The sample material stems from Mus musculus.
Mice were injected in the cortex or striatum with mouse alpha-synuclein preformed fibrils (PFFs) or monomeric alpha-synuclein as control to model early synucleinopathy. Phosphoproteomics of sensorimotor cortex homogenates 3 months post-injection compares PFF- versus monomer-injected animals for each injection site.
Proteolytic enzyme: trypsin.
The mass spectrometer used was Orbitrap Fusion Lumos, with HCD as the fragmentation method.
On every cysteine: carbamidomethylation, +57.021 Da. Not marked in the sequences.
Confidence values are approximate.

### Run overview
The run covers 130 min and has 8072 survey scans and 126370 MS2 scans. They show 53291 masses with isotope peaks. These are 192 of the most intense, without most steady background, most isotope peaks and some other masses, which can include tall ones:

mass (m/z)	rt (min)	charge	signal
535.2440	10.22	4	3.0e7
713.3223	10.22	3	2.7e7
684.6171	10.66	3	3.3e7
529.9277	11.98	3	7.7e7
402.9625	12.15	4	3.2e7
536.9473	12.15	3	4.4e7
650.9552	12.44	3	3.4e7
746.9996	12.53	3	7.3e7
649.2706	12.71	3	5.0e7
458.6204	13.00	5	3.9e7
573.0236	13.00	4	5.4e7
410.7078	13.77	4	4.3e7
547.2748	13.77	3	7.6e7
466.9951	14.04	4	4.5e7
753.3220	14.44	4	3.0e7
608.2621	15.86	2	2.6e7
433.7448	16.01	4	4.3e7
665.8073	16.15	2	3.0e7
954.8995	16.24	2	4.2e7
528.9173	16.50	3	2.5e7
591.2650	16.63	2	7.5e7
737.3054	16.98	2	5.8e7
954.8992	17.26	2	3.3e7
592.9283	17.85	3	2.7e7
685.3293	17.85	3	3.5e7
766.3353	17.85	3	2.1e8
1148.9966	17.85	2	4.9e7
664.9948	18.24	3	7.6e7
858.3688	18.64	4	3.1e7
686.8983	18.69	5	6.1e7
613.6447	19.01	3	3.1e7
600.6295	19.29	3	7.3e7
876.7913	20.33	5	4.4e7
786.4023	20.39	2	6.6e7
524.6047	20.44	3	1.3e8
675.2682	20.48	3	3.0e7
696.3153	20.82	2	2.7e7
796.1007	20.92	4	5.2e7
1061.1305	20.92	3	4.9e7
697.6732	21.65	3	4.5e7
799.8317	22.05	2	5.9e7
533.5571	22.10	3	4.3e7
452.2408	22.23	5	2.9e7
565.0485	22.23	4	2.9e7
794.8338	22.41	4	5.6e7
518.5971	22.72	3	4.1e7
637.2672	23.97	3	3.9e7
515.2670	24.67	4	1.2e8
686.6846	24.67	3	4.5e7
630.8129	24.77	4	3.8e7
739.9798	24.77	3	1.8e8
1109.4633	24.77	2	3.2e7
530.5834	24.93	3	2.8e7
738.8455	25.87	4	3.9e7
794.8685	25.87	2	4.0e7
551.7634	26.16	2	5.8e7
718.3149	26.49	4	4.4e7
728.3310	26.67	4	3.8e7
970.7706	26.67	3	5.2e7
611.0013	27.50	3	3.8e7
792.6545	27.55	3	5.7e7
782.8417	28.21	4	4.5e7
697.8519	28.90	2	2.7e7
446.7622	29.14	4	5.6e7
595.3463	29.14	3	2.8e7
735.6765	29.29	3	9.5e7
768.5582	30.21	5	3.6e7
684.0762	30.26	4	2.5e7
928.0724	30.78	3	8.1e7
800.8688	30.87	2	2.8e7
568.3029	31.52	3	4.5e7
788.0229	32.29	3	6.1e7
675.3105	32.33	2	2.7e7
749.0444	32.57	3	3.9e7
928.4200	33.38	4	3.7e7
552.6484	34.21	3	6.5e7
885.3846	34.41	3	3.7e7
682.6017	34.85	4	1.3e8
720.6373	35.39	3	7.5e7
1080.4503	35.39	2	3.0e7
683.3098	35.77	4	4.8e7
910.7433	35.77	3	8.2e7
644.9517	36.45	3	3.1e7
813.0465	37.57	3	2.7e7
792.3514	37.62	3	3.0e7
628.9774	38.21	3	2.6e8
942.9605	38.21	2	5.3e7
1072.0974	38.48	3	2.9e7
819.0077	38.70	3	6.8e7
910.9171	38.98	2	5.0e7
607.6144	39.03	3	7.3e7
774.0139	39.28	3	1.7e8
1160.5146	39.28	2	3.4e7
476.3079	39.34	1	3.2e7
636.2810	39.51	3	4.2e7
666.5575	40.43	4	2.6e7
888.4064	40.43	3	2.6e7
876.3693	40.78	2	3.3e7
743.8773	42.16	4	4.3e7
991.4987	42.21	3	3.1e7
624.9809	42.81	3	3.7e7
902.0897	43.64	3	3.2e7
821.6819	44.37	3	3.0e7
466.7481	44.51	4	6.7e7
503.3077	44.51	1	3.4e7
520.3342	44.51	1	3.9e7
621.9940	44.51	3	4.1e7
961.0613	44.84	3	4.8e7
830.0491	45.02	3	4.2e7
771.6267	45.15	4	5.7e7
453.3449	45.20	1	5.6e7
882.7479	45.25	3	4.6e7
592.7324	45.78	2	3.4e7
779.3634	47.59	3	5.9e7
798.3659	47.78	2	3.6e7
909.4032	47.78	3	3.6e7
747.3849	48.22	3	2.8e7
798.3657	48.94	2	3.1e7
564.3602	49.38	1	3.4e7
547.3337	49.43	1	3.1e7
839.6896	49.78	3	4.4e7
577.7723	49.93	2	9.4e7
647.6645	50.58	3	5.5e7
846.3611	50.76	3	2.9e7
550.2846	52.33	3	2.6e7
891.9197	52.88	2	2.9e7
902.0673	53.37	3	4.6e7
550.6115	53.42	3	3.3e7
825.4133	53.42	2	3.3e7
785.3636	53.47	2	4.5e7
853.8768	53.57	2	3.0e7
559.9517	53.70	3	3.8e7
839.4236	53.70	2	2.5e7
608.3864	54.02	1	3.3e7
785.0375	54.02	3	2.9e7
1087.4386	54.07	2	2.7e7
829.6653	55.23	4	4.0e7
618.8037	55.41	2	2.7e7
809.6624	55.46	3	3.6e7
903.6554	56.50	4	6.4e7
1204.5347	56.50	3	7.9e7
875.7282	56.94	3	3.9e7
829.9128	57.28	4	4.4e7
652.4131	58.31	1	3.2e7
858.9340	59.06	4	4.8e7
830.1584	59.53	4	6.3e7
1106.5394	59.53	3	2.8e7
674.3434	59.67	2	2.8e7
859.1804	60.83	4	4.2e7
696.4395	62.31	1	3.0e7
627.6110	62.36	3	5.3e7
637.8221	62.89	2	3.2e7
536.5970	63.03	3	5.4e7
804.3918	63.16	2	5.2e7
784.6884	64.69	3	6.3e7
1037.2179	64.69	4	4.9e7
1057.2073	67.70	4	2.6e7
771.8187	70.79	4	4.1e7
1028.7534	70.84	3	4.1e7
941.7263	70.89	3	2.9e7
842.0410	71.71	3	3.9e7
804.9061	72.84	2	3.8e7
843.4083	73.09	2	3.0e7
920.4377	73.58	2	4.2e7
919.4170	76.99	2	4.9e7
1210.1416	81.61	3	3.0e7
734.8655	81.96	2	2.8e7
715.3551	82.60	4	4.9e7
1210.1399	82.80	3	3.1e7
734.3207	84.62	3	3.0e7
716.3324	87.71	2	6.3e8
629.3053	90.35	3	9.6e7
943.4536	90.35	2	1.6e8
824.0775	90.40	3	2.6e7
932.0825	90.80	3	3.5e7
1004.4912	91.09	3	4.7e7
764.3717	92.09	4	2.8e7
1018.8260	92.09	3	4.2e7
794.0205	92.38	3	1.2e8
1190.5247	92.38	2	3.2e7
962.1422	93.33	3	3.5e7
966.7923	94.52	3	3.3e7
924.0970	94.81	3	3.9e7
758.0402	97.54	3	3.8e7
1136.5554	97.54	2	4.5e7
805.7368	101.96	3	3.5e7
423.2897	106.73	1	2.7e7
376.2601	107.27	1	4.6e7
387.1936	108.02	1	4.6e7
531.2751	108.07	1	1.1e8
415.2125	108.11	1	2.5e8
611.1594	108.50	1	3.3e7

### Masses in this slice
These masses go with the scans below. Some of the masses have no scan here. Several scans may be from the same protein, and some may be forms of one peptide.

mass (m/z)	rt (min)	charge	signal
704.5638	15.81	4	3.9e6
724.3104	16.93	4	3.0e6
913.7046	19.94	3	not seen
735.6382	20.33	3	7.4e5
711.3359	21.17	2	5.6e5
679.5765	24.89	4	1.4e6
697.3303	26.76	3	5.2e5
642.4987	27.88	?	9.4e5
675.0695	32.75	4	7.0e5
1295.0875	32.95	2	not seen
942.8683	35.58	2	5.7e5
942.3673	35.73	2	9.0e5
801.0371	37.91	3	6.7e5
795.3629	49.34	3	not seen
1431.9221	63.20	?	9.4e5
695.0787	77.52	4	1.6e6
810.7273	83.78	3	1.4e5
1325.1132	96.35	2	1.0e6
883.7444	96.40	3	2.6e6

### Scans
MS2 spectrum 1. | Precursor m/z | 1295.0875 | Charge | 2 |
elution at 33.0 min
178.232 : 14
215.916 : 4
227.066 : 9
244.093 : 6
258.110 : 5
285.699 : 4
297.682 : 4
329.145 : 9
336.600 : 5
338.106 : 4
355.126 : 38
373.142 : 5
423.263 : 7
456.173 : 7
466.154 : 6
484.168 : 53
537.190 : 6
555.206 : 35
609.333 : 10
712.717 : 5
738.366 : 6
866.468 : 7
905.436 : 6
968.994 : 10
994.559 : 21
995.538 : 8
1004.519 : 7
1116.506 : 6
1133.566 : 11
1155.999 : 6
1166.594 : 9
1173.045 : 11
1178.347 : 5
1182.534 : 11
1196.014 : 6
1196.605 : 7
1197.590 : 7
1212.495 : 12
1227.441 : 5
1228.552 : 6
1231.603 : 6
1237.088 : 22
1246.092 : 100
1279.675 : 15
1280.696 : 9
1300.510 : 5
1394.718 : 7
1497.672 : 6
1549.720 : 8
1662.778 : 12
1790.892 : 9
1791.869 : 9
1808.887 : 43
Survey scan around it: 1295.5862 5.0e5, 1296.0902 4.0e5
Call: (ac)-S(ph)DQEAKPSTEDLGDKKEGEYIK (0.99)
Protein: Small ubiquitin-related modifier 1 (Sumo1, P63166)
Peak labels:
178.232 : 14 [unknown]
215.916 : 4 [unknown]
227.066 : 9 [b2-H3PO4]
244.093 : 6 [DQ internal]
258.110 : 5 [QE internal]
285.699 : 4 [unknown]
297.682 : 4 [unknown]
329.145 : 9 [QEA internal]
336.600 : 5 [unknown]
338.106 : 4 [unknown]
355.126 : 38 [b3-H3PO4]
373.142 : 5 [unknown]
423.263 : 7 [y3]
456.173 : 7 [unknown]
466.154 : 6 [unknown]
484.168 : 53 [b4-H3PO4]
537.190 : 6 [unknown]
555.206 : 35 [b5-H3PO4]
609.333 : 10 [y5]
712.717 : 5 [unknown]
738.366 : 6 [y6]
866.468 : 7 [y7]
905.436 : 6 [unknown]
968.994 : 10 [y17 2+]
994.559 : 21 [y8]
995.538 : 8 [unknown]
1004.519 : 7 [y18 2+]
1116.506 : 6 [b20-H3PO4 2+]
1133.566 : 11 [unknown]
1155.999 : 6 [unknown]
1166.594 : 9 [y10]
1173.045 : 11 [b21-H3PO4 2+]
1178.347 : 5 [unknown]
1182.534 : 11 [unknown]
1196.014 : 6 [unknown]
1196.605 : 7 [unknown]
1197.590 : 7 [unknown]
1212.495 : 12 [b11-H3PO4]
1227.441 : 5 [unknown]
1228.552 : 6 [unknown]
1231.603 : 6 [unknown]
1237.088 : 22 [unknown]
1246.092 : 100 [parent-H3PO4 2+]
1279.675 : 15 [y11]
1280.696 : 9 [unknown]
1300.510 : 5 [unknown]
1394.718 : 7 [y12]
1497.672 : 6 [unknown]
1549.720 : 8 [unknown]
1662.778 : 12 [unknown]
1790.892 : 9 [y16-H2O]
1791.869 : 9 [y16-NH3]
1808.887 : 43 [y16]

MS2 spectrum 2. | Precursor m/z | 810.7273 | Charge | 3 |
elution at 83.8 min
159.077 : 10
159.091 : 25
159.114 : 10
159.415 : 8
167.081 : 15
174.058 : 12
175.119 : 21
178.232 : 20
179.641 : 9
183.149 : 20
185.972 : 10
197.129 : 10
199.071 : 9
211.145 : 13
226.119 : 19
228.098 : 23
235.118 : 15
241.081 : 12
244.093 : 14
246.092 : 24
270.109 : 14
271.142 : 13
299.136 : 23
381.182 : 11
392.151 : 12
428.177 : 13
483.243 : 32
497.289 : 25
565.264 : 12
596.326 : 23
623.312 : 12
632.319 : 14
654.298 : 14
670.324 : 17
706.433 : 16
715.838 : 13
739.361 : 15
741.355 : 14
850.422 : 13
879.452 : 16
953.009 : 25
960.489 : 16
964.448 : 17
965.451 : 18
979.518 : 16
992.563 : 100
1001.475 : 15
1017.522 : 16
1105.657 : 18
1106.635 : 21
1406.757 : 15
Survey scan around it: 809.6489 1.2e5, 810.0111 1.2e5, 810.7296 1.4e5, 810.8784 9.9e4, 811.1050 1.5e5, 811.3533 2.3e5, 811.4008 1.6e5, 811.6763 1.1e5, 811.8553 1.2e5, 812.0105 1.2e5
Call: SAS(ph)AEAANEIHYIPSVLIGGHGR at M+1 (0.80) / SASAEAANEIHY(ph)IPSVLIGGHGR at M+1 (0.05)
Protein: Astrotactin-1 (Astn1, Q61137)
Peak labels under the best match:
159.077 : 10 [b2]
159.091 : 25 [unknown]
159.114 : 10 [unknown]
159.415 : 8 [unknown]
167.081 : 15 [unknown]
174.058 : 12 [unknown]
175.119 : 21 [y1]
178.232 : 20 [unknown]
179.641 : 9 [unknown]
183.149 : 20 [unknown]
185.972 : 10 [unknown]
197.129 : 10 [unknown]
199.071 : 9 [unknown]
211.145 : 13 [unknown]
226.119 : 19 [unknown]
228.098 : 23 [b3-H3PO4]
235.118 : 15 [unknown]
241.081 : 12 [unknown]
244.093 : 14 [unknown]
246.092 : 24 [unknown]
270.109 : 14 [unknown]
271.142 : 13 [unknown]
299.136 : 23 [b4-H3PO4]
381.182 : 11 [unknown]
392.151 : 12 [unknown]
428.177 : 13 [b5-H3PO4]
483.243 : 32 [y5]
497.289 : 25 [unknown]
565.264 : 12 [unknown]
596.326 : 23 [y6]
623.312 : 12 [unknown]
632.319 : 14 [unknown]
654.298 : 14 [unknown]
670.324 : 17 [b13-H3PO4 2+]
706.433 : 16 [unknown]
715.838 : 13 [unknown]
739.361 : 15 [unknown]
741.355 : 14 [unknown]
850.422 : 13 [unknown]
879.452 : 16 [unknown]
953.009 : 25 [unknown]
960.489 : 16 [unknown]
964.448 : 17 [unknown]
965.451 : 18 [b18-NH3 2+]
979.518 : 16 [unknown]
992.563 : 100 [y10]
1001.475 : 15 [unknown]
1017.522 : 16 [unknown]
1105.657 : 18 [y11]
1106.635 : 21 [unknown]
1406.757 : 15 [unknown]

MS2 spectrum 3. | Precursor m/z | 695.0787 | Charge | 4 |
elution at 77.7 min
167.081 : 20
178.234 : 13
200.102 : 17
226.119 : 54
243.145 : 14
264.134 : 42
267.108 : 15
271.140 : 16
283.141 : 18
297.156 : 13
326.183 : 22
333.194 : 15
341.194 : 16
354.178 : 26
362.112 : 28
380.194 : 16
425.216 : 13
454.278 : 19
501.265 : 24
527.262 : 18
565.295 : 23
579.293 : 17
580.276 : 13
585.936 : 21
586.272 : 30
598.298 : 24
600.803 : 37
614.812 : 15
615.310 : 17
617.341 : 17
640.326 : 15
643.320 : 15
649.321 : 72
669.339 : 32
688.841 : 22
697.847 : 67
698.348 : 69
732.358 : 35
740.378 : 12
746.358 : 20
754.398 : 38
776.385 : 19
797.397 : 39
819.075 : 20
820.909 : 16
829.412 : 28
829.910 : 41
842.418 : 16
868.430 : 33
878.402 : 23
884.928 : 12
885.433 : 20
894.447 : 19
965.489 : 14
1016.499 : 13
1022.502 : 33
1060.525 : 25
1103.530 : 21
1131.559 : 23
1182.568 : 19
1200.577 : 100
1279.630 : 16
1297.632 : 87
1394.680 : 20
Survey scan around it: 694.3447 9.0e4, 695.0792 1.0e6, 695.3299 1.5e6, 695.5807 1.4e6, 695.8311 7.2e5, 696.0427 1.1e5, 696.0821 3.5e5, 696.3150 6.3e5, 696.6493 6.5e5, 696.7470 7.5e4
Call: GPAGAAAFLHEPPS(ph)PPPSFDHYLGHK (0.99)
Protein: Protein FAM171A2 (Fam171a2, A2A699)
Peak labels:
167.081 : 20 [unknown]
178.234 : 13 [unknown]
200.102 : 17 [AGA internal]
226.119 : 54 [b3]
243.145 : 14 [unknown]
264.134 : 42 [unknown]
267.108 : 15 [HE internal]
271.140 : 16 [AGAA internal]
283.141 : 18 [b4]
297.156 : 13 [PAGA internal]
326.183 : 22 [a5]
333.194 : 15 [unknown]
341.194 : 16 [y3]
354.178 : 26 [b5]
362.112 : 28 [PPS(ph) internal]
380.194 : 16 [LHE internal]
425.216 : 13 [b6]
454.278 : 19 [y4]
501.265 : 24 [unknown]
527.262 : 18 [FLHE internal]
565.295 : 23 [unknown]
579.293 : 17 [unknown]
580.276 : 13 [unknown]
585.936 : 21 [y15 3+]
586.272 : 30 [y15 3+ M+1]
598.298 : 24 [unknown]
600.803 : 37 [unknown]
614.812 : 15 [unknown]
615.310 : 17 [unknown]
617.341 : 17 [y5]
640.326 : 15 [unknown]
643.320 : 15 [b8]
649.321 : 72 [y11 2+]
669.339 : 32 [unknown]
688.841 : 22 [y12-H2O 2+]
697.847 : 67 [y12 2+]
698.348 : 69 [y12 2+ M+1]
732.358 : 35 [y13-H3PO4 2+]
740.378 : 12 [b16-H3PO4 2+]
746.358 : 20 [unknown]
754.398 : 38 [y6]
776.385 : 19 [unknown]
797.397 : 39 [unknown]
819.075 : 20 [unknown]
820.909 : 16 [unknown]
829.412 : 28 [y15-H3PO4 2+]
829.910 : 41 [y15-H3PO4 2+ M+1]
842.418 : 16 [unknown]
868.430 : 33 [unknown]
878.402 : 23 [y15 2+]
884.928 : 12 [unknown]
885.433 : 20 [unknown]
894.447 : 19 [unknown]
965.489 : 14 [unknown]
1016.499 : 13 [y8]
1022.502 : 33 [b11]
1060.525 : 25 [unknown]
1103.530 : 21 [y9]
1131.559 : 23 [unknown]
1182.568 : 19 [y10-H2O]
1200.577 : 100 [y10]
1279.630 : 16 [y11-H2O]
1297.632 : 87 [y11]
1394.680 : 20 [y12]

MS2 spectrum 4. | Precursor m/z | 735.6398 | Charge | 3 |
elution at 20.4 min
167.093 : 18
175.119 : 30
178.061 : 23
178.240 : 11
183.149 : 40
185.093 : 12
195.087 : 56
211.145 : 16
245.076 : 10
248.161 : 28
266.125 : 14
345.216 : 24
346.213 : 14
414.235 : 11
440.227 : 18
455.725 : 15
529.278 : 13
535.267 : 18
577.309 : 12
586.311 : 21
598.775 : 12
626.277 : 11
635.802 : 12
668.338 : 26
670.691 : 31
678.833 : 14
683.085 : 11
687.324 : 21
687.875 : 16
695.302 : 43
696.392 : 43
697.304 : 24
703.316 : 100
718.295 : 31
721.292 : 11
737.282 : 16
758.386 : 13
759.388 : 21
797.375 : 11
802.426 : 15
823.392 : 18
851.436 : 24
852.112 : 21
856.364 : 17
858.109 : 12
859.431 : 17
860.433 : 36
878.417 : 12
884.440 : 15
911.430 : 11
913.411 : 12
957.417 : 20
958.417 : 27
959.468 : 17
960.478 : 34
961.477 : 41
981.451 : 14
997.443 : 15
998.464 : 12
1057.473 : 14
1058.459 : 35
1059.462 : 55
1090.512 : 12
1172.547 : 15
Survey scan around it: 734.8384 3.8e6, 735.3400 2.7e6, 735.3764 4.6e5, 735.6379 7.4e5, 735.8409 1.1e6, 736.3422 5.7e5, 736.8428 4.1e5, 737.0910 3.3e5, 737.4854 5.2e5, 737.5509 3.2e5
Call: RPADLDEDS(ph)ESSKCCSIR (0.75) / RPADLDEDSES(ph)SKCCSIR (0.05) / RPADLDEDSESS(ph)KCCSIR (0.05)
Protein: Frmpd3 (Frmpd3, A0A3G0YW97)
Peak labels under the best match:
167.093 : 18 [unknown]
175.119 : 30 [y1]
178.061 : 23 [unknown]
178.240 : 11 [unknown]
183.149 : 40 [unknown]
185.093 : 12 [unknown]
195.087 : 56 [unknown]
211.145 : 16 [unknown]
245.076 : 10 [unknown]
248.161 : 28 [unknown]
266.125 : 14 [unknown]
345.216 : 24 [unknown]
346.213 : 14 [unknown]
414.235 : 11 [unknown]
440.227 : 18 [b4]
455.725 : 15 [unknown]
529.278 : 13 [unknown]
535.267 : 18 [y4]
577.309 : 12 [unknown]
586.311 : 21 [unknown]
598.775 : 12 [unknown]
626.277 : 11 [unknown]
635.802 : 12 [unknown]
668.338 : 26 [b6]
670.691 : 31 [unknown]
678.833 : 14 [unknown]
683.085 : 11 [unknown]
687.324 : 21 [unknown]
687.875 : 16 [unknown]
695.302 : 43 [y5]
696.392 : 43 [unknown]
697.304 : 24 [unknown]
703.316 : 100 [unknown]
718.295 : 31 [unknown]
721.292 : 11 [unknown]
737.282 : 16 [unknown]
758.386 : 13 [unknown]
759.388 : 21 [unknown]
797.375 : 11 [b7]
802.426 : 15 [unknown]
823.392 : 18 [y6]
851.436 : 24 [unknown]
852.112 : 21 [unknown]
856.364 : 17 [unknown]
858.109 : 12 [unknown]
859.431 : 17 [unknown]
860.433 : 36 [unknown]
878.417 : 12 [unknown]
884.440 : 15 [unknown]
911.430 : 11 [unknown]
913.411 : 12 [unknown]
957.417 : 20 [unknown]
958.417 : 27 [unknown]
959.468 : 17 [unknown]
960.478 : 34 [unknown]
961.477 : 41 [unknown]
981.451 : 14 [unknown]
997.443 : 15 [y8]
998.464 : 12 [unknown]
1057.473 : 14 [unknown]
1058.459 : 35 [unknown]
1059.462 : 55 [unknown]
1090.512 : 12 [unknown]
1172.547 : 15 [unknown]

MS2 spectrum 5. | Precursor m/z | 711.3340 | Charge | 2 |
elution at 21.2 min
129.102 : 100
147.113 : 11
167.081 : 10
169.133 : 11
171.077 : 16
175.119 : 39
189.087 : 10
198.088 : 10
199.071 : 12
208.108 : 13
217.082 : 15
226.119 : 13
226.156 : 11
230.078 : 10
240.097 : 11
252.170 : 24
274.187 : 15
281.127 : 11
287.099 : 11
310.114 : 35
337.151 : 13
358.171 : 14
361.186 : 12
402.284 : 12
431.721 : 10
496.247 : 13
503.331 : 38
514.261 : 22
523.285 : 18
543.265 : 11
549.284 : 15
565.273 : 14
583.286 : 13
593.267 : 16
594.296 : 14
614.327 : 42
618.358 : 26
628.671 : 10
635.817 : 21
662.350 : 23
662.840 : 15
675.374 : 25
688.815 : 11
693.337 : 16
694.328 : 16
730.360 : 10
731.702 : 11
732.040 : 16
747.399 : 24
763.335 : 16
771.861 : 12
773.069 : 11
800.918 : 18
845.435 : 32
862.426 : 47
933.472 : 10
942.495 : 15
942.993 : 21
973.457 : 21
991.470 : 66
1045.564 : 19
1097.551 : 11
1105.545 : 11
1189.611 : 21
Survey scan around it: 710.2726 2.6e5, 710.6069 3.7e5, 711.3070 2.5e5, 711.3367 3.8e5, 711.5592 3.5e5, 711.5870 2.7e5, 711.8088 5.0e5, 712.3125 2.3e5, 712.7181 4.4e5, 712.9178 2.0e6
Call: unknown

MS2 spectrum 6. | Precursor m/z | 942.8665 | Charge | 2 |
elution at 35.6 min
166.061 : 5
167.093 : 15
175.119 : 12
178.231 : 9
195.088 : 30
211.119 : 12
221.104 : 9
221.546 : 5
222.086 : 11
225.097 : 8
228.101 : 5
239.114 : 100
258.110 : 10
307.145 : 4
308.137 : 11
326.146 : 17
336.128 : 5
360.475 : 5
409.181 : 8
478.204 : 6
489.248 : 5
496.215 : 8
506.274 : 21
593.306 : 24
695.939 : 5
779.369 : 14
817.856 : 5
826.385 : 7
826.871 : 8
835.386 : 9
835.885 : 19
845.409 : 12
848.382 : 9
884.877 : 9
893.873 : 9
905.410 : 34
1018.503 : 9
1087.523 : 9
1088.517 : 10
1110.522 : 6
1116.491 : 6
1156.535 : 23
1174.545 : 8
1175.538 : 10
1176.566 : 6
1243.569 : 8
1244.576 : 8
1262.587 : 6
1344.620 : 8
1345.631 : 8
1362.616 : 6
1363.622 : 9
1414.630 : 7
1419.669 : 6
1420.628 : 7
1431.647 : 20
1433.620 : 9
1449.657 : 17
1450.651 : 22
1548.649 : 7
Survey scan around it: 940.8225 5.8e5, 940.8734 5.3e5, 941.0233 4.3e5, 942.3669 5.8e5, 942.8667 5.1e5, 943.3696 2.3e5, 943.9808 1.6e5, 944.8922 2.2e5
Call: THSTS(ph)SSIGS(ph)GESPFSR at M+1 (0.35) / THSTSSS(ph)IGS(ph)GESPFSR at M+1 (0.25) / THST(ph)SSSIGS(ph)GESPFSR at M+1 (0.20) / THSTSS(ph)SIGS(ph)GESPFSR at M+1 (0.15)
Protein: Protein NDRG3 (Ndrg3, Q9QYF9)
Peak labels under the best match:
166.061 : 5 [unknown]
167.093 : 15 [unknown]
175.119 : 12 [y1]
178.231 : 9 [unknown]
195.088 : 30 [unknown]
211.119 : 12 [a2]
221.104 : 9 [b2-H2O]
221.546 : 5 [unknown]
222.086 : 11 [unknown]
225.097 : 8 [HS internal]
228.101 : 5 [unknown]
239.114 : 100 [b2]
258.110 : 10 [unknown]
307.145 : 4 [unknown]
308.137 : 11 [b3-H2O]
326.146 : 17 [b3]
336.128 : 5 [unknown]
360.475 : 5 [unknown]
409.181 : 8 [b4-H2O]
478.204 : 6 [unknown]
489.248 : 5 [y4-NH3]
496.215 : 8 [b5-H3PO4]
506.274 : 21 [y4]
593.306 : 24 [y5]
695.939 : 5 [unknown]
779.369 : 14 [y7]
817.856 : 5 [unknown]
826.385 : 7 [unknown]
826.871 : 8 [unknown]
835.386 : 9 [unknown]
835.885 : 19 [unknown]
845.409 : 12 [unknown]
848.382 : 9 [unknown]
884.877 : 9 [unknown]
893.873 : 9 [unknown]
905.410 : 34 [y9-H3PO4]
1018.503 : 9 [y10-H3PO4]
1087.523 : 9 [unknown]
1088.517 : 10 [unknown]
1110.522 : 6 [unknown]
1116.491 : 6 [unknown]
1156.535 : 23 [unknown]
1174.545 : 8 [unknown]
1175.538 : 10 [unknown]
1176.566 : 6 [unknown]
1243.569 : 8 [unknown]
1244.576 : 8 [unknown]
1262.587 : 6 [unknown]
1344.620 : 8 [unknown]
1345.631 : 8 [unknown]
1362.616 : 6 [unknown]
1363.622 : 9 [unknown]
1414.630 : 7 [unknown]
1419.669 : 6 [unknown]
1420.628 : 7 [unknown]
1431.647 : 20 [unknown]
1433.620 : 9 [unknown]
1449.657 : 17 [unknown]
1450.651 : 22 [unknown]
1548.649 : 7 [unknown]

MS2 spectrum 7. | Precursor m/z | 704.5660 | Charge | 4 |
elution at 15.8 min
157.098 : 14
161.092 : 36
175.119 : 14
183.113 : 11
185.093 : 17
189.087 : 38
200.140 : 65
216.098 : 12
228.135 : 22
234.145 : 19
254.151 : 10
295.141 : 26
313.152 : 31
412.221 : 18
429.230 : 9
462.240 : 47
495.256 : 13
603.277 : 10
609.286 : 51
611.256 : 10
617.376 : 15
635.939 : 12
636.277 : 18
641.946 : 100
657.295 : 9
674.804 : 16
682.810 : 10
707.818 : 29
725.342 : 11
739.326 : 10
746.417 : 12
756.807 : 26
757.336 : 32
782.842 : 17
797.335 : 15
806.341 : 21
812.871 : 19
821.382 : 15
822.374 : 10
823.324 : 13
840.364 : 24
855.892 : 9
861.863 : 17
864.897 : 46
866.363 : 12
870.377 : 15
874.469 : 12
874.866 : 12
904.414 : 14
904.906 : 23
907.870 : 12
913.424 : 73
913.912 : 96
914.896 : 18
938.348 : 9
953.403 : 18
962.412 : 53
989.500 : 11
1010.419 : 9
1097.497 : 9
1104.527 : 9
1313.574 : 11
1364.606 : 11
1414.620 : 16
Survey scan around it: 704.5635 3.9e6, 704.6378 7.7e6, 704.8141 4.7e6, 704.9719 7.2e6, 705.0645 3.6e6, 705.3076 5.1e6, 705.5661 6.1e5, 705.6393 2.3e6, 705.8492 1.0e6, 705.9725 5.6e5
Call: NLAKPGVTSTS(ph)DSEDEDDQEGEKKR (0.70) / NLAKPGVTS(ph)TSDSEDEDDQEGEKKR (0.15) / NLAKPGVT(ph)STSDSEDEDDQEGEKKR (0.10)
Protein: PC4 and SFRS1-interacting protein (Psip1, Q99JF8)
Peak labels under the best match:
157.098 : 14 [unknown]
161.092 : 36 [unknown]
175.119 : 14 [y1]
183.113 : 11 [unknown]
185.093 : 17 [unknown]
189.087 : 38 [unknown]
200.140 : 65 [a2]
216.098 : 12 [unknown]
228.135 : 22 [b2]
234.145 : 19 [unknown]
254.151 : 10 [b5-NH3 2+]
295.141 : 26 [unknown]
313.152 : 31 [unknown]
412.221 : 18 [unknown]
429.230 : 9 [y7-NH3 2+]
462.240 : 47 [unknown]
495.256 : 13 [y8 2+]
603.277 : 10 [unknown]
609.286 : 51 [unknown]
611.256 : 10 [unknown]
617.376 : 15 [y5]
635.939 : 12 [unknown]
636.277 : 18 [unknown]
641.946 : 100 [unknown]
657.295 : 9 [unknown]
674.804 : 16 [y11 2+]
682.810 : 10 [unknown]
707.818 : 29 [unknown]
725.342 : 11 [unknown]
739.326 : 10 [y12 2+]
746.417 : 12 [y6]
756.807 : 26 [unknown]
757.336 : 32 [unknown]
782.842 : 17 [y13 2+]
797.335 : 15 [unknown]
806.341 : 21 [unknown]
812.871 : 19 [unknown]
821.382 : 15 [unknown]
822.374 : 10 [unknown]
823.324 : 13 [unknown]
840.364 : 24 [unknown]
855.892 : 9 [unknown]
861.863 : 17 [unknown]
864.897 : 46 [unknown]
866.363 : 12 [unknown]
870.377 : 15 [unknown]
874.469 : 12 [y7]
874.866 : 12 [y15-H3PO4 2+]
904.414 : 14 [unknown]
904.906 : 23 [unknown]
907.870 : 12 [unknown]
913.424 : 73 [unknown]
913.912 : 96 [unknown]
914.896 : 18 [unknown]
938.348 : 9 [unknown]
953.403 : 18 [unknown]
962.412 : 53 [unknown]
989.500 : 11 [y8]
1010.419 : 9 [unknown]
1097.497 : 9 [unknown]
1104.527 : 9 [y9]
1313.574 : 11 [unknown]
1364.606 : 11 [unknown]
1414.620 : 16 [unknown]

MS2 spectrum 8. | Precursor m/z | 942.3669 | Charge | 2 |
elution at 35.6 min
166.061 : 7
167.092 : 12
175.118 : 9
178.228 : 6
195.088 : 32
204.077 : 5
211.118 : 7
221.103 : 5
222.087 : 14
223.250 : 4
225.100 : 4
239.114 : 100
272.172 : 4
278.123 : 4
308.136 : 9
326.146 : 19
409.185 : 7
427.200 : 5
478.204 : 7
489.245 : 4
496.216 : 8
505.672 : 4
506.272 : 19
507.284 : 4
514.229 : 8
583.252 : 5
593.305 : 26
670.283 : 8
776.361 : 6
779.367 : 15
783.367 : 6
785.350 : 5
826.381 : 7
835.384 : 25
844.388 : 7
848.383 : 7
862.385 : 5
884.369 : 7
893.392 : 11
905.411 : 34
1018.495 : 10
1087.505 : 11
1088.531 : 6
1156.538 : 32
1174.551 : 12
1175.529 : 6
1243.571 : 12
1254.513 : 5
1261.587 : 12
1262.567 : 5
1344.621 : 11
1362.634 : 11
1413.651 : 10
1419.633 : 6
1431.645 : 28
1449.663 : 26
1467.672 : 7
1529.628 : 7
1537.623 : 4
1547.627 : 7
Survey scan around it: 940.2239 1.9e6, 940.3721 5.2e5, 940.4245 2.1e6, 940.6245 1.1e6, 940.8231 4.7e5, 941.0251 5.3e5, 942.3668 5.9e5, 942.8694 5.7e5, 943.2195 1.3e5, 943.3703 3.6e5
Call: THSTSS(ph)SIGS(ph)GESPFSR (0.50) / THSTSSS(ph)IGS(ph)GESPFSR (0.35) / THSTS(ph)SSIGS(ph)GESPFSR (0.10)
Protein: Protein NDRG3 (Ndrg3, Q9QYF9)
Peak labels under the best match:
166.061 : 7 [unknown]
167.092 : 12 [unknown]
175.118 : 9 [y1]
178.228 : 6 [unknown]
195.088 : 32 [unknown]
204.077 : 5 [unknown]
211.118 : 7 [a2]
221.103 : 5 [b2-H2O]
222.087 : 14 [unknown]
223.250 : 4 [unknown]
225.100 : 4 [HS internal]
239.114 : 100 [b2]
272.172 : 4 [unknown]
278.123 : 4 [unknown]
308.136 : 9 [b3-H2O]
326.146 : 19 [b3]
409.185 : 7 [b4-H2O]
427.200 : 5 [b4]
478.204 : 7 [unknown]
489.245 : 4 [y4-NH3]
496.216 : 8 [b5-H2O]
505.672 : 4 [unknown]
506.272 : 19 [y4]
507.284 : 4 [unknown]
514.229 : 8 [b5]
583.252 : 5 [b6-H3PO4]
593.305 : 26 [y5]
670.283 : 8 [b7-H3PO4]
776.361 : 6 [unknown]
779.367 : 15 [y7]
783.367 : 6 [b8-H3PO4]
785.350 : 5 [unknown]
826.381 : 7 [unknown]
835.384 : 25 [unknown]
844.388 : 7 [unknown]
848.383 : 7 [y8-H3PO4]
862.385 : 5 [unknown]
884.369 : 7 [unknown]
893.392 : 11 [unknown]
905.411 : 34 [y9-H3PO4]
1018.495 : 10 [y10-H3PO4]
1087.505 : 11 [unknown]
1088.531 : 6 [unknown]
1156.538 : 32 [unknown]
1174.551 : 12 [unknown]
1175.529 : 6 [unknown]
1243.571 : 12 [unknown]
1254.513 : 5 [unknown]
1261.587 : 12 [unknown]
1262.567 : 5 [unknown]
1344.621 : 11 [unknown]
1362.634 : 11 [unknown]
1413.651 : 10 [unknown]
1419.633 : 6 [unknown]
1431.645 : 28 [unknown]
1449.663 : 26 [unknown]
1467.672 : 7 [unknown]
1529.628 : 7 [unknown]
1537.623 : 4 [unknown]
1547.627 : 7 [y15-H3PO4]

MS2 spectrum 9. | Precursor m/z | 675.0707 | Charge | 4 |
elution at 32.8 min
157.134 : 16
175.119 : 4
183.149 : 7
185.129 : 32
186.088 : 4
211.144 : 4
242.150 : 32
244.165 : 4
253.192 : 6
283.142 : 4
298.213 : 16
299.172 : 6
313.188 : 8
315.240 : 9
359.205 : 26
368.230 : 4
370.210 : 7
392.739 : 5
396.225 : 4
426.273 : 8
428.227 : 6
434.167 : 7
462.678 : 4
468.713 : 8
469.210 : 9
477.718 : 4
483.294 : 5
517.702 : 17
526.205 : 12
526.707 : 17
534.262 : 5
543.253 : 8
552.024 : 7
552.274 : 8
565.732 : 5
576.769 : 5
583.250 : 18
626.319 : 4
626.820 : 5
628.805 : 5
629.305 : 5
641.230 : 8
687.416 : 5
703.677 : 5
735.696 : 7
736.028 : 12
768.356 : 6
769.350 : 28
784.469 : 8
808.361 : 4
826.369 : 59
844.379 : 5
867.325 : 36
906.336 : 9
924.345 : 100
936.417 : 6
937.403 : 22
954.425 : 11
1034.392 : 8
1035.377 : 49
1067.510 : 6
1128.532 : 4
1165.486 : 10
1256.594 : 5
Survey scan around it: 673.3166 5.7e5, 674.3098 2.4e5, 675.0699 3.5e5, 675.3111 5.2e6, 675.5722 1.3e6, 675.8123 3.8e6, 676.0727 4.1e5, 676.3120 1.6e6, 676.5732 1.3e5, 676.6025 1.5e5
Call: (pyro)-QPQRDAS(ph)PGRGSHSQSSSPGALTLGR (0.25) / (pyro)-QPQRDASPGRGSHSQSSS(ph)PGALTLGR (0.15) / (pyro)-QPQRDASPGRGSHS(ph)QSSSPGALTLGR (0.05)
Protein: Synapsin-1 (Syn1, O88935), if the peptide is right
Peak labels under the best match:
157.134 : 16 [unknown]
175.119 : 4 [y1]
183.149 : 7 [unknown]
185.129 : 32 [unknown]
186.088 : 4 [unknown]
211.144 : 4 [unknown]
242.150 : 32 [unknown]
244.165 : 4 [unknown]
253.192 : 6 [unknown]
283.142 : 4 [unknown]
298.213 : 16 [unknown]
299.172 : 6 [unknown]
313.188 : 8 [unknown]
315.240 : 9 [unknown]
359.205 : 26 [unknown]
368.230 : 4 [unknown]
370.210 : 7 [unknown]
392.739 : 5 [y8 2+]
396.225 : 4 [unknown]
426.273 : 8 [unknown]
428.227 : 6 [unknown]
434.167 : 7 [unknown]
462.678 : 4 [unknown]
468.713 : 8 [unknown]
469.210 : 9 [unknown]
477.718 : 4 [unknown]
483.294 : 5 [unknown]
517.702 : 17 [unknown]
526.205 : 12 [unknown]
526.707 : 17 [unknown]
534.262 : 5 [unknown]
543.253 : 8 [unknown]
552.024 : 7 [unknown]
552.274 : 8 [unknown]
565.732 : 5 [unknown]
576.769 : 5 [unknown]
583.250 : 18 [unknown]
626.319 : 4 [unknown]
626.820 : 5 [unknown]
628.805 : 5 [unknown]
629.305 : 5 [unknown]
641.230 : 8 [unknown]
687.416 : 5 [y7]
703.677 : 5 [unknown]
735.696 : 7 [unknown]
736.028 : 12 [unknown]
768.356 : 6 [unknown]
769.350 : 28 [unknown]
784.469 : 8 [y8]
808.361 : 4 [unknown]
826.369 : 59 [unknown]
844.379 : 5 [unknown]
867.325 : 36 [unknown]
906.336 : 9 [unknown]
924.345 : 100 [unknown]
936.417 : 6 [unknown]
937.403 : 22 [unknown]
954.425 : 11 [unknown]
1034.392 : 8 [unknown]
1035.377 : 49 [unknown]
1067.510 : 6 [unknown]
1128.532 : 4 [unknown]
1165.486 : 10 [unknown]
1256.594 : 5 [unknown]

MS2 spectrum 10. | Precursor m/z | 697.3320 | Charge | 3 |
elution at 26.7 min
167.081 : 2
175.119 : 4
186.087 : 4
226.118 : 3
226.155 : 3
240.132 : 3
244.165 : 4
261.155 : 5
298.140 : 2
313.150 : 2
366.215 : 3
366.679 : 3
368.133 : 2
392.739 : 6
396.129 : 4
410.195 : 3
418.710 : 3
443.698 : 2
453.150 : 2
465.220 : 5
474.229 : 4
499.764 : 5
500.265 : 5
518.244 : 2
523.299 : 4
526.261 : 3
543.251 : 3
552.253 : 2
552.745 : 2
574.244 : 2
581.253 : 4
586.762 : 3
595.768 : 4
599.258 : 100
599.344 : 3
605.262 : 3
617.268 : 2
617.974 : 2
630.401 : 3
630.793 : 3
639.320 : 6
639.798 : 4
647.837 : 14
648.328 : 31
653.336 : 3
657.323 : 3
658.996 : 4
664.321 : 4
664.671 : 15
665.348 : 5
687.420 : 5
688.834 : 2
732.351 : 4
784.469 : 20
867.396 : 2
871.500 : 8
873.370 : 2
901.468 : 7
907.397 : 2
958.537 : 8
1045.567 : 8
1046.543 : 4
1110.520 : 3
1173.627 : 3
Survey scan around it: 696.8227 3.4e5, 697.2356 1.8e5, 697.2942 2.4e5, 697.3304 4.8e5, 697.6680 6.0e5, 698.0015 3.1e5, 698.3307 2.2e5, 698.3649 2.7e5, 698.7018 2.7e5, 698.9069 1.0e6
Call: AS(ph)PGRGSHSQSSSPGALTLGR (0.50) / ASPGRGS(ph)HSQSSSPGALTLGR (0.45)
Protein: Synapsin-1 (Syn1, O88935)
Peak labels under the best match:
167.081 : 2 [unknown]
175.119 : 4 [y1]
186.087 : 4 [unknown]
226.118 : 3 [PGA internal]
226.155 : 3 [unknown]
240.132 : 3 [unknown]
244.165 : 4 [unknown]
261.155 : 5 [unknown]
298.140 : 2 [unknown]
313.150 : 2 [SPGA internal]
366.215 : 3 [unknown]
366.679 : 3 [b8-H3PO4 2+]
368.133 : 2 [unknown]
392.739 : 6 [y8 2+]
396.129 : 4 [unknown]
410.195 : 3 [b9-H3PO4 2+]
418.710 : 3 [unknown]
443.698 : 2 [unknown]
453.150 : 2 [unknown]
465.220 : 5 [unknown]
474.229 : 4 [b10-H3PO4 2+]
499.764 : 5 [unknown]
500.265 : 5 [unknown]
518.244 : 2 [unknown]
523.299 : 4 [unknown]
526.261 : 3 [unknown]
543.251 : 3 [unknown]
552.253 : 2 [unknown]
552.745 : 2 [unknown]
574.244 : 2 [unknown]
581.253 : 4 [unknown]
586.762 : 3 [unknown]
595.768 : 4 [unknown]
599.258 : 100 [unknown]
599.344 : 3 [unknown]
605.262 : 3 [unknown]
617.268 : 2 [unknown]
617.974 : 2 [unknown]
630.401 : 3 [y6]
630.793 : 3 [unknown]
639.320 : 6 [unknown]
639.798 : 4 [unknown]
647.837 : 14 [unknown]
648.328 : 31 [unknown]
653.336 : 3 [unknown]
657.323 : 3 [unknown]
658.996 : 4 [unknown]
664.321 : 4 [unknown]
664.671 : 15 [parent-H3PO4 3+]
665.348 : 5 [unknown]
687.420 : 5 [y7]
688.834 : 2 [unknown]
732.351 : 4 [b8-H3PO4]
784.469 : 20 [y8]
867.396 : 2 [unknown]
871.500 : 8 [y9]
873.370 : 2 [unknown]
901.468 : 7 [unknown]
907.397 : 2 [unknown]
958.537 : 8 [y10]
1045.567 : 8 [y11]
1046.543 : 4 [unknown]
1110.520 : 3 [unknown]
1173.627 : 3 [y12]

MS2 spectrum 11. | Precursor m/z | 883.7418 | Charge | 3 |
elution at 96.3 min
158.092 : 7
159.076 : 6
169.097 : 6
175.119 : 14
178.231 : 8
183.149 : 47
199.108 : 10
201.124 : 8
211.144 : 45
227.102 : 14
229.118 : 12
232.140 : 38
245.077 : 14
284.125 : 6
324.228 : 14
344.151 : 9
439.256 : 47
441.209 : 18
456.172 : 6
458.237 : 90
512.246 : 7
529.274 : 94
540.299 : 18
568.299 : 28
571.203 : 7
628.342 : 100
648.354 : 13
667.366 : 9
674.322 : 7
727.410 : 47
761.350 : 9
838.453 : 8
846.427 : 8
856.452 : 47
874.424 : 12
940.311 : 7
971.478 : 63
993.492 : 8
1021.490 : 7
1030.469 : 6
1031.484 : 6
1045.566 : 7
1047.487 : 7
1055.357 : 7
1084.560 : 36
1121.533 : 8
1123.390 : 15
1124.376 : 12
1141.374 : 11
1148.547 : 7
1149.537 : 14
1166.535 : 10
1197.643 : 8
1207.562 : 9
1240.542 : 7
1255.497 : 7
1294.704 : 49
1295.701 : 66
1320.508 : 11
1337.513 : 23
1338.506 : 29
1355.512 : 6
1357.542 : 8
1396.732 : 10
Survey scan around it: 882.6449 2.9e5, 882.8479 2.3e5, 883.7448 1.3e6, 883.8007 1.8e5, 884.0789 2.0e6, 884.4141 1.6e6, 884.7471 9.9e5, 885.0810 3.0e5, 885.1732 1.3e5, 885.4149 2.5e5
Call: TGLCS(ph)PEDNSLTPLLDEVVAPEGR (0.95)
Protein: Protein FAM171A2 (Fam171a2, A2A699)
Peak labels:
158.092 : 7 [y1-NH3]
159.076 : 6 [b2]
169.097 : 6 [AP internal]
175.119 : 14 [y1]
178.231 : 8 [unknown]
183.149 : 47 [PL-CO internal]
199.108 : 10 [TP internal]
201.124 : 8 [SL internal]
211.144 : 45 [PL internal]
227.102 : 14 [PE internal]
229.118 : 12 [LD internal]
232.140 : 38 [y2]
245.077 : 14 [ED internal]
284.125 : 6 [PEG internal]
324.228 : 14 [PLL internal]
344.151 : 9 [unknown]
439.256 : 47 [PLLD internal]
441.209 : 18 [y4-NH3]
456.172 : 6 [PEDN internal]
458.237 : 90 [y4]
512.246 : 7 [y5-NH3]
529.274 : 94 [y5]
540.299 : 18 [unknown]
568.299 : 28 [PLLDE internal]
571.203 : 7 [unknown]
628.342 : 100 [y6]
648.354 : 13 [unknown]
667.366 : 9 [PLLDEV internal]
674.322 : 7 [unknown]
727.410 : 47 [y7]
761.350 : 9 [unknown]
838.453 : 8 [y8-H2O]
846.427 : 8 [unknown]
856.452 : 47 [y8]
874.424 : 12 [unknown]
940.311 : 7 [b8]
971.478 : 63 [y9]
993.492 : 8 [unknown]
1021.490 : 7 [unknown]
1030.469 : 6 [unknown]
1031.484 : 6 [unknown]
1045.566 : 7 [unknown]
1047.487 : 7 [unknown]
1055.357 : 7 [unknown]
1084.560 : 36 [y10]
1121.533 : 8 [unknown]
1123.390 : 15 [b10-H2O]
1124.376 : 12 [unknown]
1141.374 : 11 [b10]
1148.547 : 7 [unknown]
1149.537 : 14 [unknown]
1166.535 : 10 [unknown]
1197.643 : 8 [y11]
1207.562 : 9 [unknown]
1240.542 : 7 [unknown]
1255.497 : 7 [unknown]
1294.704 : 49 [y12]
1295.701 : 66 [y12 M+1]
1320.508 : 11 [unknown]
1337.513 : 23 [b12-H2O]
1338.506 : 29 [b12-NH3]
1355.512 : 6 [b12]
1357.542 : 8 [unknown]
1396.732 : 10 [unknown]

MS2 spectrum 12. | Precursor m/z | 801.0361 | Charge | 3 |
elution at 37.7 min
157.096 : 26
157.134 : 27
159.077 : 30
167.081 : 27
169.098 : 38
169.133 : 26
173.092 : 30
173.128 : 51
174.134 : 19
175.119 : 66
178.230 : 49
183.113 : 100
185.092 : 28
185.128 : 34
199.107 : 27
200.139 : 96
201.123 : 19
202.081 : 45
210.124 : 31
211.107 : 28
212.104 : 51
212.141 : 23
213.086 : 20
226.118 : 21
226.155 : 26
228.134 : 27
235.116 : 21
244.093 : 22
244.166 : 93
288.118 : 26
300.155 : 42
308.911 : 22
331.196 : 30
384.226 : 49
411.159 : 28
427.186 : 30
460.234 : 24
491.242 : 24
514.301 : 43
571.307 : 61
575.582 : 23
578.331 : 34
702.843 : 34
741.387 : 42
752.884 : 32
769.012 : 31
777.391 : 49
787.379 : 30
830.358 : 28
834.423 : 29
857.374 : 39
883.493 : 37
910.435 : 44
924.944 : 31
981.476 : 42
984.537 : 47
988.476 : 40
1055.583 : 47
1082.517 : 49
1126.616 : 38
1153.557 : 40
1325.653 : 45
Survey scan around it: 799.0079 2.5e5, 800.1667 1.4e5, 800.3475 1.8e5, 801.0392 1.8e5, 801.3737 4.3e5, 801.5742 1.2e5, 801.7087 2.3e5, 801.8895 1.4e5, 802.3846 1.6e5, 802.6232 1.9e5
Call: QVDTEEAGM(ox)VTAATASNVKAS(ph)PK (0.95)
Protein: PC4 and SFRS1-interacting protein (Psip1, Q99JF8)
Peak labels:
157.096 : 26 [y3-H3PO4 2+]
157.134 : 27 [unknown]
159.077 : 30 [unknown]
167.081 : 27 [unknown]
169.098 : 38 [unknown]
169.133 : 26 [unknown]
173.092 : 30 [unknown]
173.128 : 51 [unknown]
174.134 : 19 [unknown]
175.119 : 66 [unknown]
178.230 : 49 [unknown]
183.113 : 100 [unknown]
185.092 : 28 [unknown]
185.128 : 34 [unknown]
199.107 : 27 [unknown]
200.139 : 96 [a2]
201.123 : 19 [unknown]
202.081 : 45 [unknown]
210.124 : 31 [b2-H2O]
211.107 : 28 [b2-NH3]
212.104 : 51 [unknown]
212.141 : 23 [unknown]
213.086 : 20 [unknown]
226.118 : 21 [unknown]
226.155 : 26 [y2-H2O]
228.134 : 27 [b2]
235.116 : 21 [unknown]
244.093 : 22 [unknown]
244.166 : 93 [y2]
288.118 : 26 [unknown]
300.155 : 42 [unknown]
308.911 : 22 [unknown]
331.196 : 30 [unknown]
384.226 : 49 [y4-H3PO4]
411.159 : 28 [y3]
427.186 : 30 [b4-NH3]
460.234 : 24 [unknown]
491.242 : 24 [y9 2+]
514.301 : 43 [unknown]
571.307 : 61 [unknown]
575.582 : 23 [unknown]
578.331 : 34 [unknown]
702.843 : 34 [unknown]
741.387 : 42 [unknown]
752.884 : 32 [unknown]
769.012 : 31 [unknown]
777.391 : 49 [unknown]
787.379 : 30 [unknown]
830.358 : 28 [b8]
834.423 : 29 [unknown]
857.374 : 39 [unknown]
883.493 : 37 [y9-H3PO4]
910.435 : 44 [y8]
924.944 : 31 [unknown]
981.476 : 42 [y9]
984.537 : 47 [y10-H3PO4]
988.476 : 40 [unknown]
1055.583 : 47 [y11-H3PO4]
1082.517 : 49 [y10]
1126.616 : 38 [y12-H3PO4]
1153.557 : 40 [y11]
1325.653 : 45 [y13]

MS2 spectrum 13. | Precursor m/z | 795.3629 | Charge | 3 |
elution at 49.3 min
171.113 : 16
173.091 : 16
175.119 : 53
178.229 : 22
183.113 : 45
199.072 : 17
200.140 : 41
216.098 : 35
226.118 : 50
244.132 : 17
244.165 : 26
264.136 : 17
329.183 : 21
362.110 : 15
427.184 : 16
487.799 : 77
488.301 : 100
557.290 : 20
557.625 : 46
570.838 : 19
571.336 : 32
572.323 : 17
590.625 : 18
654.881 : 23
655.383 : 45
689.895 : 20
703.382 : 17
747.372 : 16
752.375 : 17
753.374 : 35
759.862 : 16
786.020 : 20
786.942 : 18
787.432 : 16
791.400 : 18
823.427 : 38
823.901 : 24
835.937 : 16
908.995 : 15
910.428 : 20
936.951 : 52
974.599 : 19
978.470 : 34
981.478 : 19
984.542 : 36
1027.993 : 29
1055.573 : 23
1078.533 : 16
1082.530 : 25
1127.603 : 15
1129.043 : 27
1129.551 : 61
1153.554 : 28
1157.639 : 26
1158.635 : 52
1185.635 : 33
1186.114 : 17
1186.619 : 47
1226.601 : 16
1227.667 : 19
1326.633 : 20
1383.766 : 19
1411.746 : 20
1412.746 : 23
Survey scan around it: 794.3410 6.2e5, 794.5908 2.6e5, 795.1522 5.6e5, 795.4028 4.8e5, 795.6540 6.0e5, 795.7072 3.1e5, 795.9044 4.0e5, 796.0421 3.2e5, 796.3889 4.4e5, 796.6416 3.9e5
Against scan 12, this peptide measures about 17.02 Da lighter. Recurring here: scan 12's y2, y8, y9, y10 and y11.
Call: (pyro)-QVDTEEAGM(ox)VTAATASNVKAS(ph)PK (0.85) / (pyro)-QVDTEEAGM(ox)VTAATAS(ph)NVKASPK (0.05)
Protein: PC4 and SFRS1-interacting protein (Psip1, Q99JF8)
Peak labels under the best match:
171.113 : 16 [unknown]
173.091 : 16 [unknown]
175.119 : 53 [unknown]
178.229 : 22 [unknown]
183.113 : 45 [a2]
199.072 : 17 [unknown]
200.140 : 41 [unknown]
216.098 : 35 [unknown]
226.118 : 50 [unknown]
244.132 : 17 [unknown]
244.165 : 26 [y2]
264.136 : 17 [unknown]
329.183 : 21 [unknown]
362.110 : 15 [unknown]
427.184 : 16 [b4]
487.799 : 77 [unknown]
488.301 : 100 [unknown]
557.290 : 20 [unknown]
557.625 : 46 [unknown]
570.838 : 19 [unknown]
571.336 : 32 [unknown]
572.323 : 17 [unknown]
590.625 : 18 [unknown]
654.881 : 23 [unknown]
655.383 : 45 [unknown]
689.895 : 20 [unknown]
703.382 : 17 [unknown]
747.372 : 16 [unknown]
752.375 : 17 [unknown]
753.374 : 35 [unknown]
759.862 : 16 [unknown]
786.020 : 20 [unknown]
786.942 : 18 [unknown]
787.432 : 16 [unknown]
791.400 : 18 [unknown]
823.427 : 38 [unknown]
823.901 : 24 [unknown]
835.937 : 16 [unknown]
908.995 : 15 [unknown]
910.428 : 20 [y8]
936.951 : 52 [unknown]
974.599 : 19 [unknown]
978.470 : 34 [b20-H2O 2+]
981.478 : 19 [y9]
984.542 : 36 [y10-H3PO4]
1027.993 : 29 [unknown]
1055.573 : 23 [y11-H3PO4]
1078.533 : 16 [unknown]
1082.530 : 25 [y10]
1127.603 : 15 [unknown]
1129.043 : 27 [unknown]
1129.551 : 61 [unknown]
1153.554 : 28 [y11]
1157.639 : 26 [unknown]
1158.635 : 52 [unknown]
1185.635 : 33 [unknown]
1186.114 : 17 [unknown]
1186.619 : 47 [unknown]
1226.601 : 16 [unknown]
1227.667 : 19 [y13-H3PO4]
1326.633 : 20 [unknown]
1383.766 : 19 [unknown]
1411.746 : 20 [unknown]
1412.746 : 23 [unknown]

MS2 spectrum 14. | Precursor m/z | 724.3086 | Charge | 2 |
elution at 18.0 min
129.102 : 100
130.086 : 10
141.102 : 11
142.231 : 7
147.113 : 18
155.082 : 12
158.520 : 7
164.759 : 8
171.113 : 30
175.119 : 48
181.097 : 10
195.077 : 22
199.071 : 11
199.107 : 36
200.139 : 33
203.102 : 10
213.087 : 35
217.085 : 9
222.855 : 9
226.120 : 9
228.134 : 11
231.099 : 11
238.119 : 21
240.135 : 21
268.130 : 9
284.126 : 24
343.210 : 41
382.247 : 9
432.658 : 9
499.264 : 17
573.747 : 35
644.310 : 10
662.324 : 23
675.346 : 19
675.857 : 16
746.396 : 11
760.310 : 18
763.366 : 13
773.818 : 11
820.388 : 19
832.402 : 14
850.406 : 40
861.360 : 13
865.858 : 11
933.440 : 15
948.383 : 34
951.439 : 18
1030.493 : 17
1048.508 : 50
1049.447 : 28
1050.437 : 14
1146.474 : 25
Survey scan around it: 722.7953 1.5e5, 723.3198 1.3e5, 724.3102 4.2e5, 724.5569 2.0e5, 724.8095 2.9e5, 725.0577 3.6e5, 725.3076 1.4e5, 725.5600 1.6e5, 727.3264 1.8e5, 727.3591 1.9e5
Call: ETAPTSTYSS(ph)PAR (0.85) / ETAPTSTYS(ph)SPAR (0.10)
Protein: Heat shock 70 kDa protein 12A (Hspa12a, Q8K0U4)
Peak labels under the best match:
129.102 : 100 [unknown]
130.086 : 10 [unknown]
141.102 : 11 [unknown]
142.231 : 7 [unknown]
147.113 : 18 [unknown]
155.082 : 12 [unknown]
158.520 : 7 [unknown]
164.759 : 8 [unknown]
171.113 : 30 [PT-CO internal]
175.119 : 48 [y1]
181.097 : 10 [PT-H2O internal]
195.077 : 22 [unknown]
199.071 : 11 [unknown]
199.107 : 36 [PT internal]
200.139 : 33 [unknown]
203.102 : 10 [a2]
213.087 : 35 [b2-H2O]
217.085 : 9 [unknown]
222.855 : 9 [unknown]
226.120 : 9 [unknown]
228.134 : 11 [unknown]
231.099 : 11 [b2]
238.119 : 21 [unknown]
240.135 : 21 [unknown]
268.130 : 9 [unknown]
284.126 : 24 [b3-H2O]
343.210 : 41 [y3]
382.247 : 9 [unknown]
432.658 : 9 [unknown]
499.264 : 17 [y5-H3PO4]
573.747 : 35 [y10 2+]
644.310 : 10 [unknown]
662.324 : 23 [y6-H3PO4]
675.346 : 19 [unknown]
675.857 : 16 [unknown]
746.396 : 11 [unknown]
760.310 : 18 [y6]
763.366 : 13 [y7-H3PO4]
773.818 : 11 [unknown]
820.388 : 19 [unknown]
832.402 : 14 [unknown]
850.406 : 40 [y8-H3PO4]
861.360 : 13 [y7]
865.858 : 11 [unknown]
933.440 : 15 [unknown]
948.383 : 34 [y8]
951.439 : 18 [y9-H3PO4]
1030.493 : 17 [unknown]
1048.508 : 50 [y10-H3PO4]
1049.447 : 28 [y9]
1050.437 : 14 [unknown]
1146.474 : 25 [y10]

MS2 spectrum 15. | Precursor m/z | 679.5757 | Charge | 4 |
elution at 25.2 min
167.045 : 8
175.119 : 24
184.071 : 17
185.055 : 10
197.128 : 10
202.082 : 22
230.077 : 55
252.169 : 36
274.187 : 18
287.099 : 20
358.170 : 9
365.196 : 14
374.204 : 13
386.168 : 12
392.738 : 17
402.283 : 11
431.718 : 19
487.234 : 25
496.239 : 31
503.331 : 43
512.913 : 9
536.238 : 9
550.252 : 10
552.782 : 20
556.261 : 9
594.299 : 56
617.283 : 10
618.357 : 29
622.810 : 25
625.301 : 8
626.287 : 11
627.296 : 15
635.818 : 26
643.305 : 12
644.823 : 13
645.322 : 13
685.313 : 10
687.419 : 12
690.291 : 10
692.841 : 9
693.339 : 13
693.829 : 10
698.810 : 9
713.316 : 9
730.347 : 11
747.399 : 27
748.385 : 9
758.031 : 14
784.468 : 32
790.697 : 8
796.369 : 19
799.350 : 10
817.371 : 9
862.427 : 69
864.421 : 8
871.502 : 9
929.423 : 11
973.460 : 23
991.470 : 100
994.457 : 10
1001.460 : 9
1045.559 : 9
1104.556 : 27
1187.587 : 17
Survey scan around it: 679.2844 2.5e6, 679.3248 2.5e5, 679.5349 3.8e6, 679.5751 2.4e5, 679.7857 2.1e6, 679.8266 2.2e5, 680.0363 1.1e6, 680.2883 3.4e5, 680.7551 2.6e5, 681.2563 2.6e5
Call: QPQRDAS(ph)PGRGSHSQSSSPGALTLGR at M+1 (0.50) / QPQRDASPGRGSHS(ph)QSSSPGALTLGR at M+1 (0.10) / QPQRDASPGRGS(ph)HSQSSSPGALTLGR at M+1 (0.10)
Protein: Synapsin-1 (Syn1, O88935), if the peptide is right
Peak labels under the best match:
167.045 : 8 [unknown]
175.119 : 24 [y1]
184.071 : 17 [unknown]
185.055 : 10 [unknown]
197.128 : 10 [unknown]
202.082 : 22 [unknown]
230.077 : 55 [unknown]
252.169 : 36 [unknown]
274.187 : 18 [unknown]
287.099 : 20 [unknown]
358.170 : 9 [unknown]
365.196 : 14 [unknown]
374.204 : 13 [unknown]
386.168 : 12 [unknown]
392.738 : 17 [y8 2+]
402.283 : 11 [unknown]
431.718 : 19 [b8-H3PO4 2+]
487.234 : 25 [unknown]
496.239 : 31 [unknown]
503.331 : 43 [unknown]
512.913 : 9 [unknown]
536.238 : 9 [unknown]
550.252 : 10 [unknown]
552.782 : 20 [unknown]
556.261 : 9 [unknown]
594.299 : 56 [unknown]
617.283 : 10 [unknown]
618.357 : 29 [unknown]
622.810 : 25 [unknown]
625.301 : 8 [b5]
626.287 : 11 [unknown]
627.296 : 15 [unknown]
635.818 : 26 [unknown]
643.305 : 12 [unknown]
644.823 : 13 [unknown]
645.322 : 13 [unknown]
685.313 : 10 [unknown]
687.419 : 12 [y7]
690.291 : 10 [unknown]
692.841 : 9 [unknown]
693.339 : 13 [unknown]
693.829 : 10 [unknown]
698.810 : 9 [unknown]
713.316 : 9 [unknown]
730.347 : 11 [unknown]
747.399 : 27 [unknown]
748.385 : 9 [unknown]
758.031 : 14 [unknown]
784.468 : 32 [y8]
790.697 : 8 [b23 3+]
796.369 : 19 [unknown]
799.350 : 10 [unknown]
817.371 : 9 [unknown]
862.427 : 69 [b8-H3PO4]
864.421 : 8 [unknown]
871.502 : 9 [y9]
929.423 : 11 [unknown]
973.460 : 23 [unknown]
991.470 : 100 [unknown]
994.457 : 10 [unknown]
1001.460 : 9 [y20-NH3 2+]
1045.559 : 9 [y11]
1104.556 : 27 [unknown]
1187.587 : 17 [unknown]

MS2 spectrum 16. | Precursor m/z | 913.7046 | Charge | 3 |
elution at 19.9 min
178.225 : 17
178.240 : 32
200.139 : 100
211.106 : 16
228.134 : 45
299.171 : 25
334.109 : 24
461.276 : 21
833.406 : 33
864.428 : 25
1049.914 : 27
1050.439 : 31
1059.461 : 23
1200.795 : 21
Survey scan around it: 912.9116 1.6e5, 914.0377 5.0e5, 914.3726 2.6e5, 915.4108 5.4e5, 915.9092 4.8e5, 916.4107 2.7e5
Call: NLAKPGVTSTS(ph)DS(ph)EDEDDQEGEKK (0.10) / NLAKPGVTS(ph)TSDS(ph)EDEDDQEGEKK (0.10) / NLAKPGVTS(ph)TS(ph)DSEDEDDQEGEKK (0.10) / NLAKPGVT(ph)STSDS(ph)EDEDDQEGEKK (0.05)
Protein: PC4 and SFRS1-interacting protein (Psip1, Q99JF8), if the peptide is right
Peak labels under the best match:
178.225 : 17 [unknown]
178.240 : 32 [unknown]
200.139 : 100 [a2]
211.106 : 16 [b2-NH3]
228.134 : 45 [b2]
299.171 : 25 [b3]
334.109 : 24 [unknown]
461.276 : 21 [y4]
833.406 : 33 [y7]
864.428 : 25 [unknown]
1049.914 : 27 [unknown]
1050.439 : 31 [unknown]
1059.461 : 23 [y9-H2O]
1200.795 : 21 [unknown]

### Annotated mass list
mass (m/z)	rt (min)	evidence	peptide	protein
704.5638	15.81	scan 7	NLAKPGVTSTS(ph)DSEDEDDQEGEKKR (site uncertain)	Psip1
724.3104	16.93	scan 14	ETAPTSTYSS(ph)PAR (site uncertain)	Hspa12a
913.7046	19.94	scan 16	NLAKPGVTSTS(ph)DS(ph)EDEDDQEGEKK (only a guess)	Psip1, if the peptide is right
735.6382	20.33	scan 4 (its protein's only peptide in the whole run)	RPADLDEDS(ph)ESSKCCSIR (site uncertain)	Frmpd3 (rests on one peptide)
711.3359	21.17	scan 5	unknown	-
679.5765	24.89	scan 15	QPQRDAS(ph)PGRGSHSQSSSPGALTLGR at M+1 (uncertain)	Syn1, if the peptide is right
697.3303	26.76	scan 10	AS(ph)PGRGSHSQSSSPGALTLGR (site uncertain)	Syn1
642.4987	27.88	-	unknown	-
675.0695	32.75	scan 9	(pyro)-QPQRDAS(ph)PGRGSHSQSSSPGALTLGR (only a guess)	Syn1, if the peptide is right
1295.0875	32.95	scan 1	(ac)-S(ph)DQEAKPSTEDLGDKKEGEYIK	Sumo1
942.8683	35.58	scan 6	THSTS(ph)SSIGS(ph)GESPFSR at M+1 (site uncertain)	Ndrg3
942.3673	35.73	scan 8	THSTSS(ph)SIGS(ph)GESPFSR (site uncertain)	Ndrg3
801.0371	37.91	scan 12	QVDTEEAGM(ox)VTAATASNVKAS(ph)PK	Psip1
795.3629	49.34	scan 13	(pyro)-QVDTEEAGM(ox)VTAATASNVKAS(ph)PK (site uncertain)	Psip1
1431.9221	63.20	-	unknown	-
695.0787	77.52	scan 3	GPAGAAAFLHEPPS(ph)PPPSFDHYLGHK	Fam171a2
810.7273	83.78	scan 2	SAS(ph)AEAANEIHYIPSVLIGGHGR at M+1 (site uncertain)	Astn1
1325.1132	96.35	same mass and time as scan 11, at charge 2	TGLCS(ph)PEDNSLTPLLDEVVAPEGR	Fam171a2
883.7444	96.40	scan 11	TGLCS(ph)PEDNSLTPLLDEVVAPEGR	Fam171a2

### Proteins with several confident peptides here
- Scans 3 and 11: 2 peptides of Protein FAM171A2 (Fam171a2, A2A699). These scans cover residues 462-487 and 735-758 of its 822 residues.
- Scans 7, 12 and 13: 2 peptides of PC4 and SFRS1-interacting protein (Psip1, Q99JF8). These scans cover residues 156-178 and 262-286 of its 528 residues. Scan 16 may belong here too.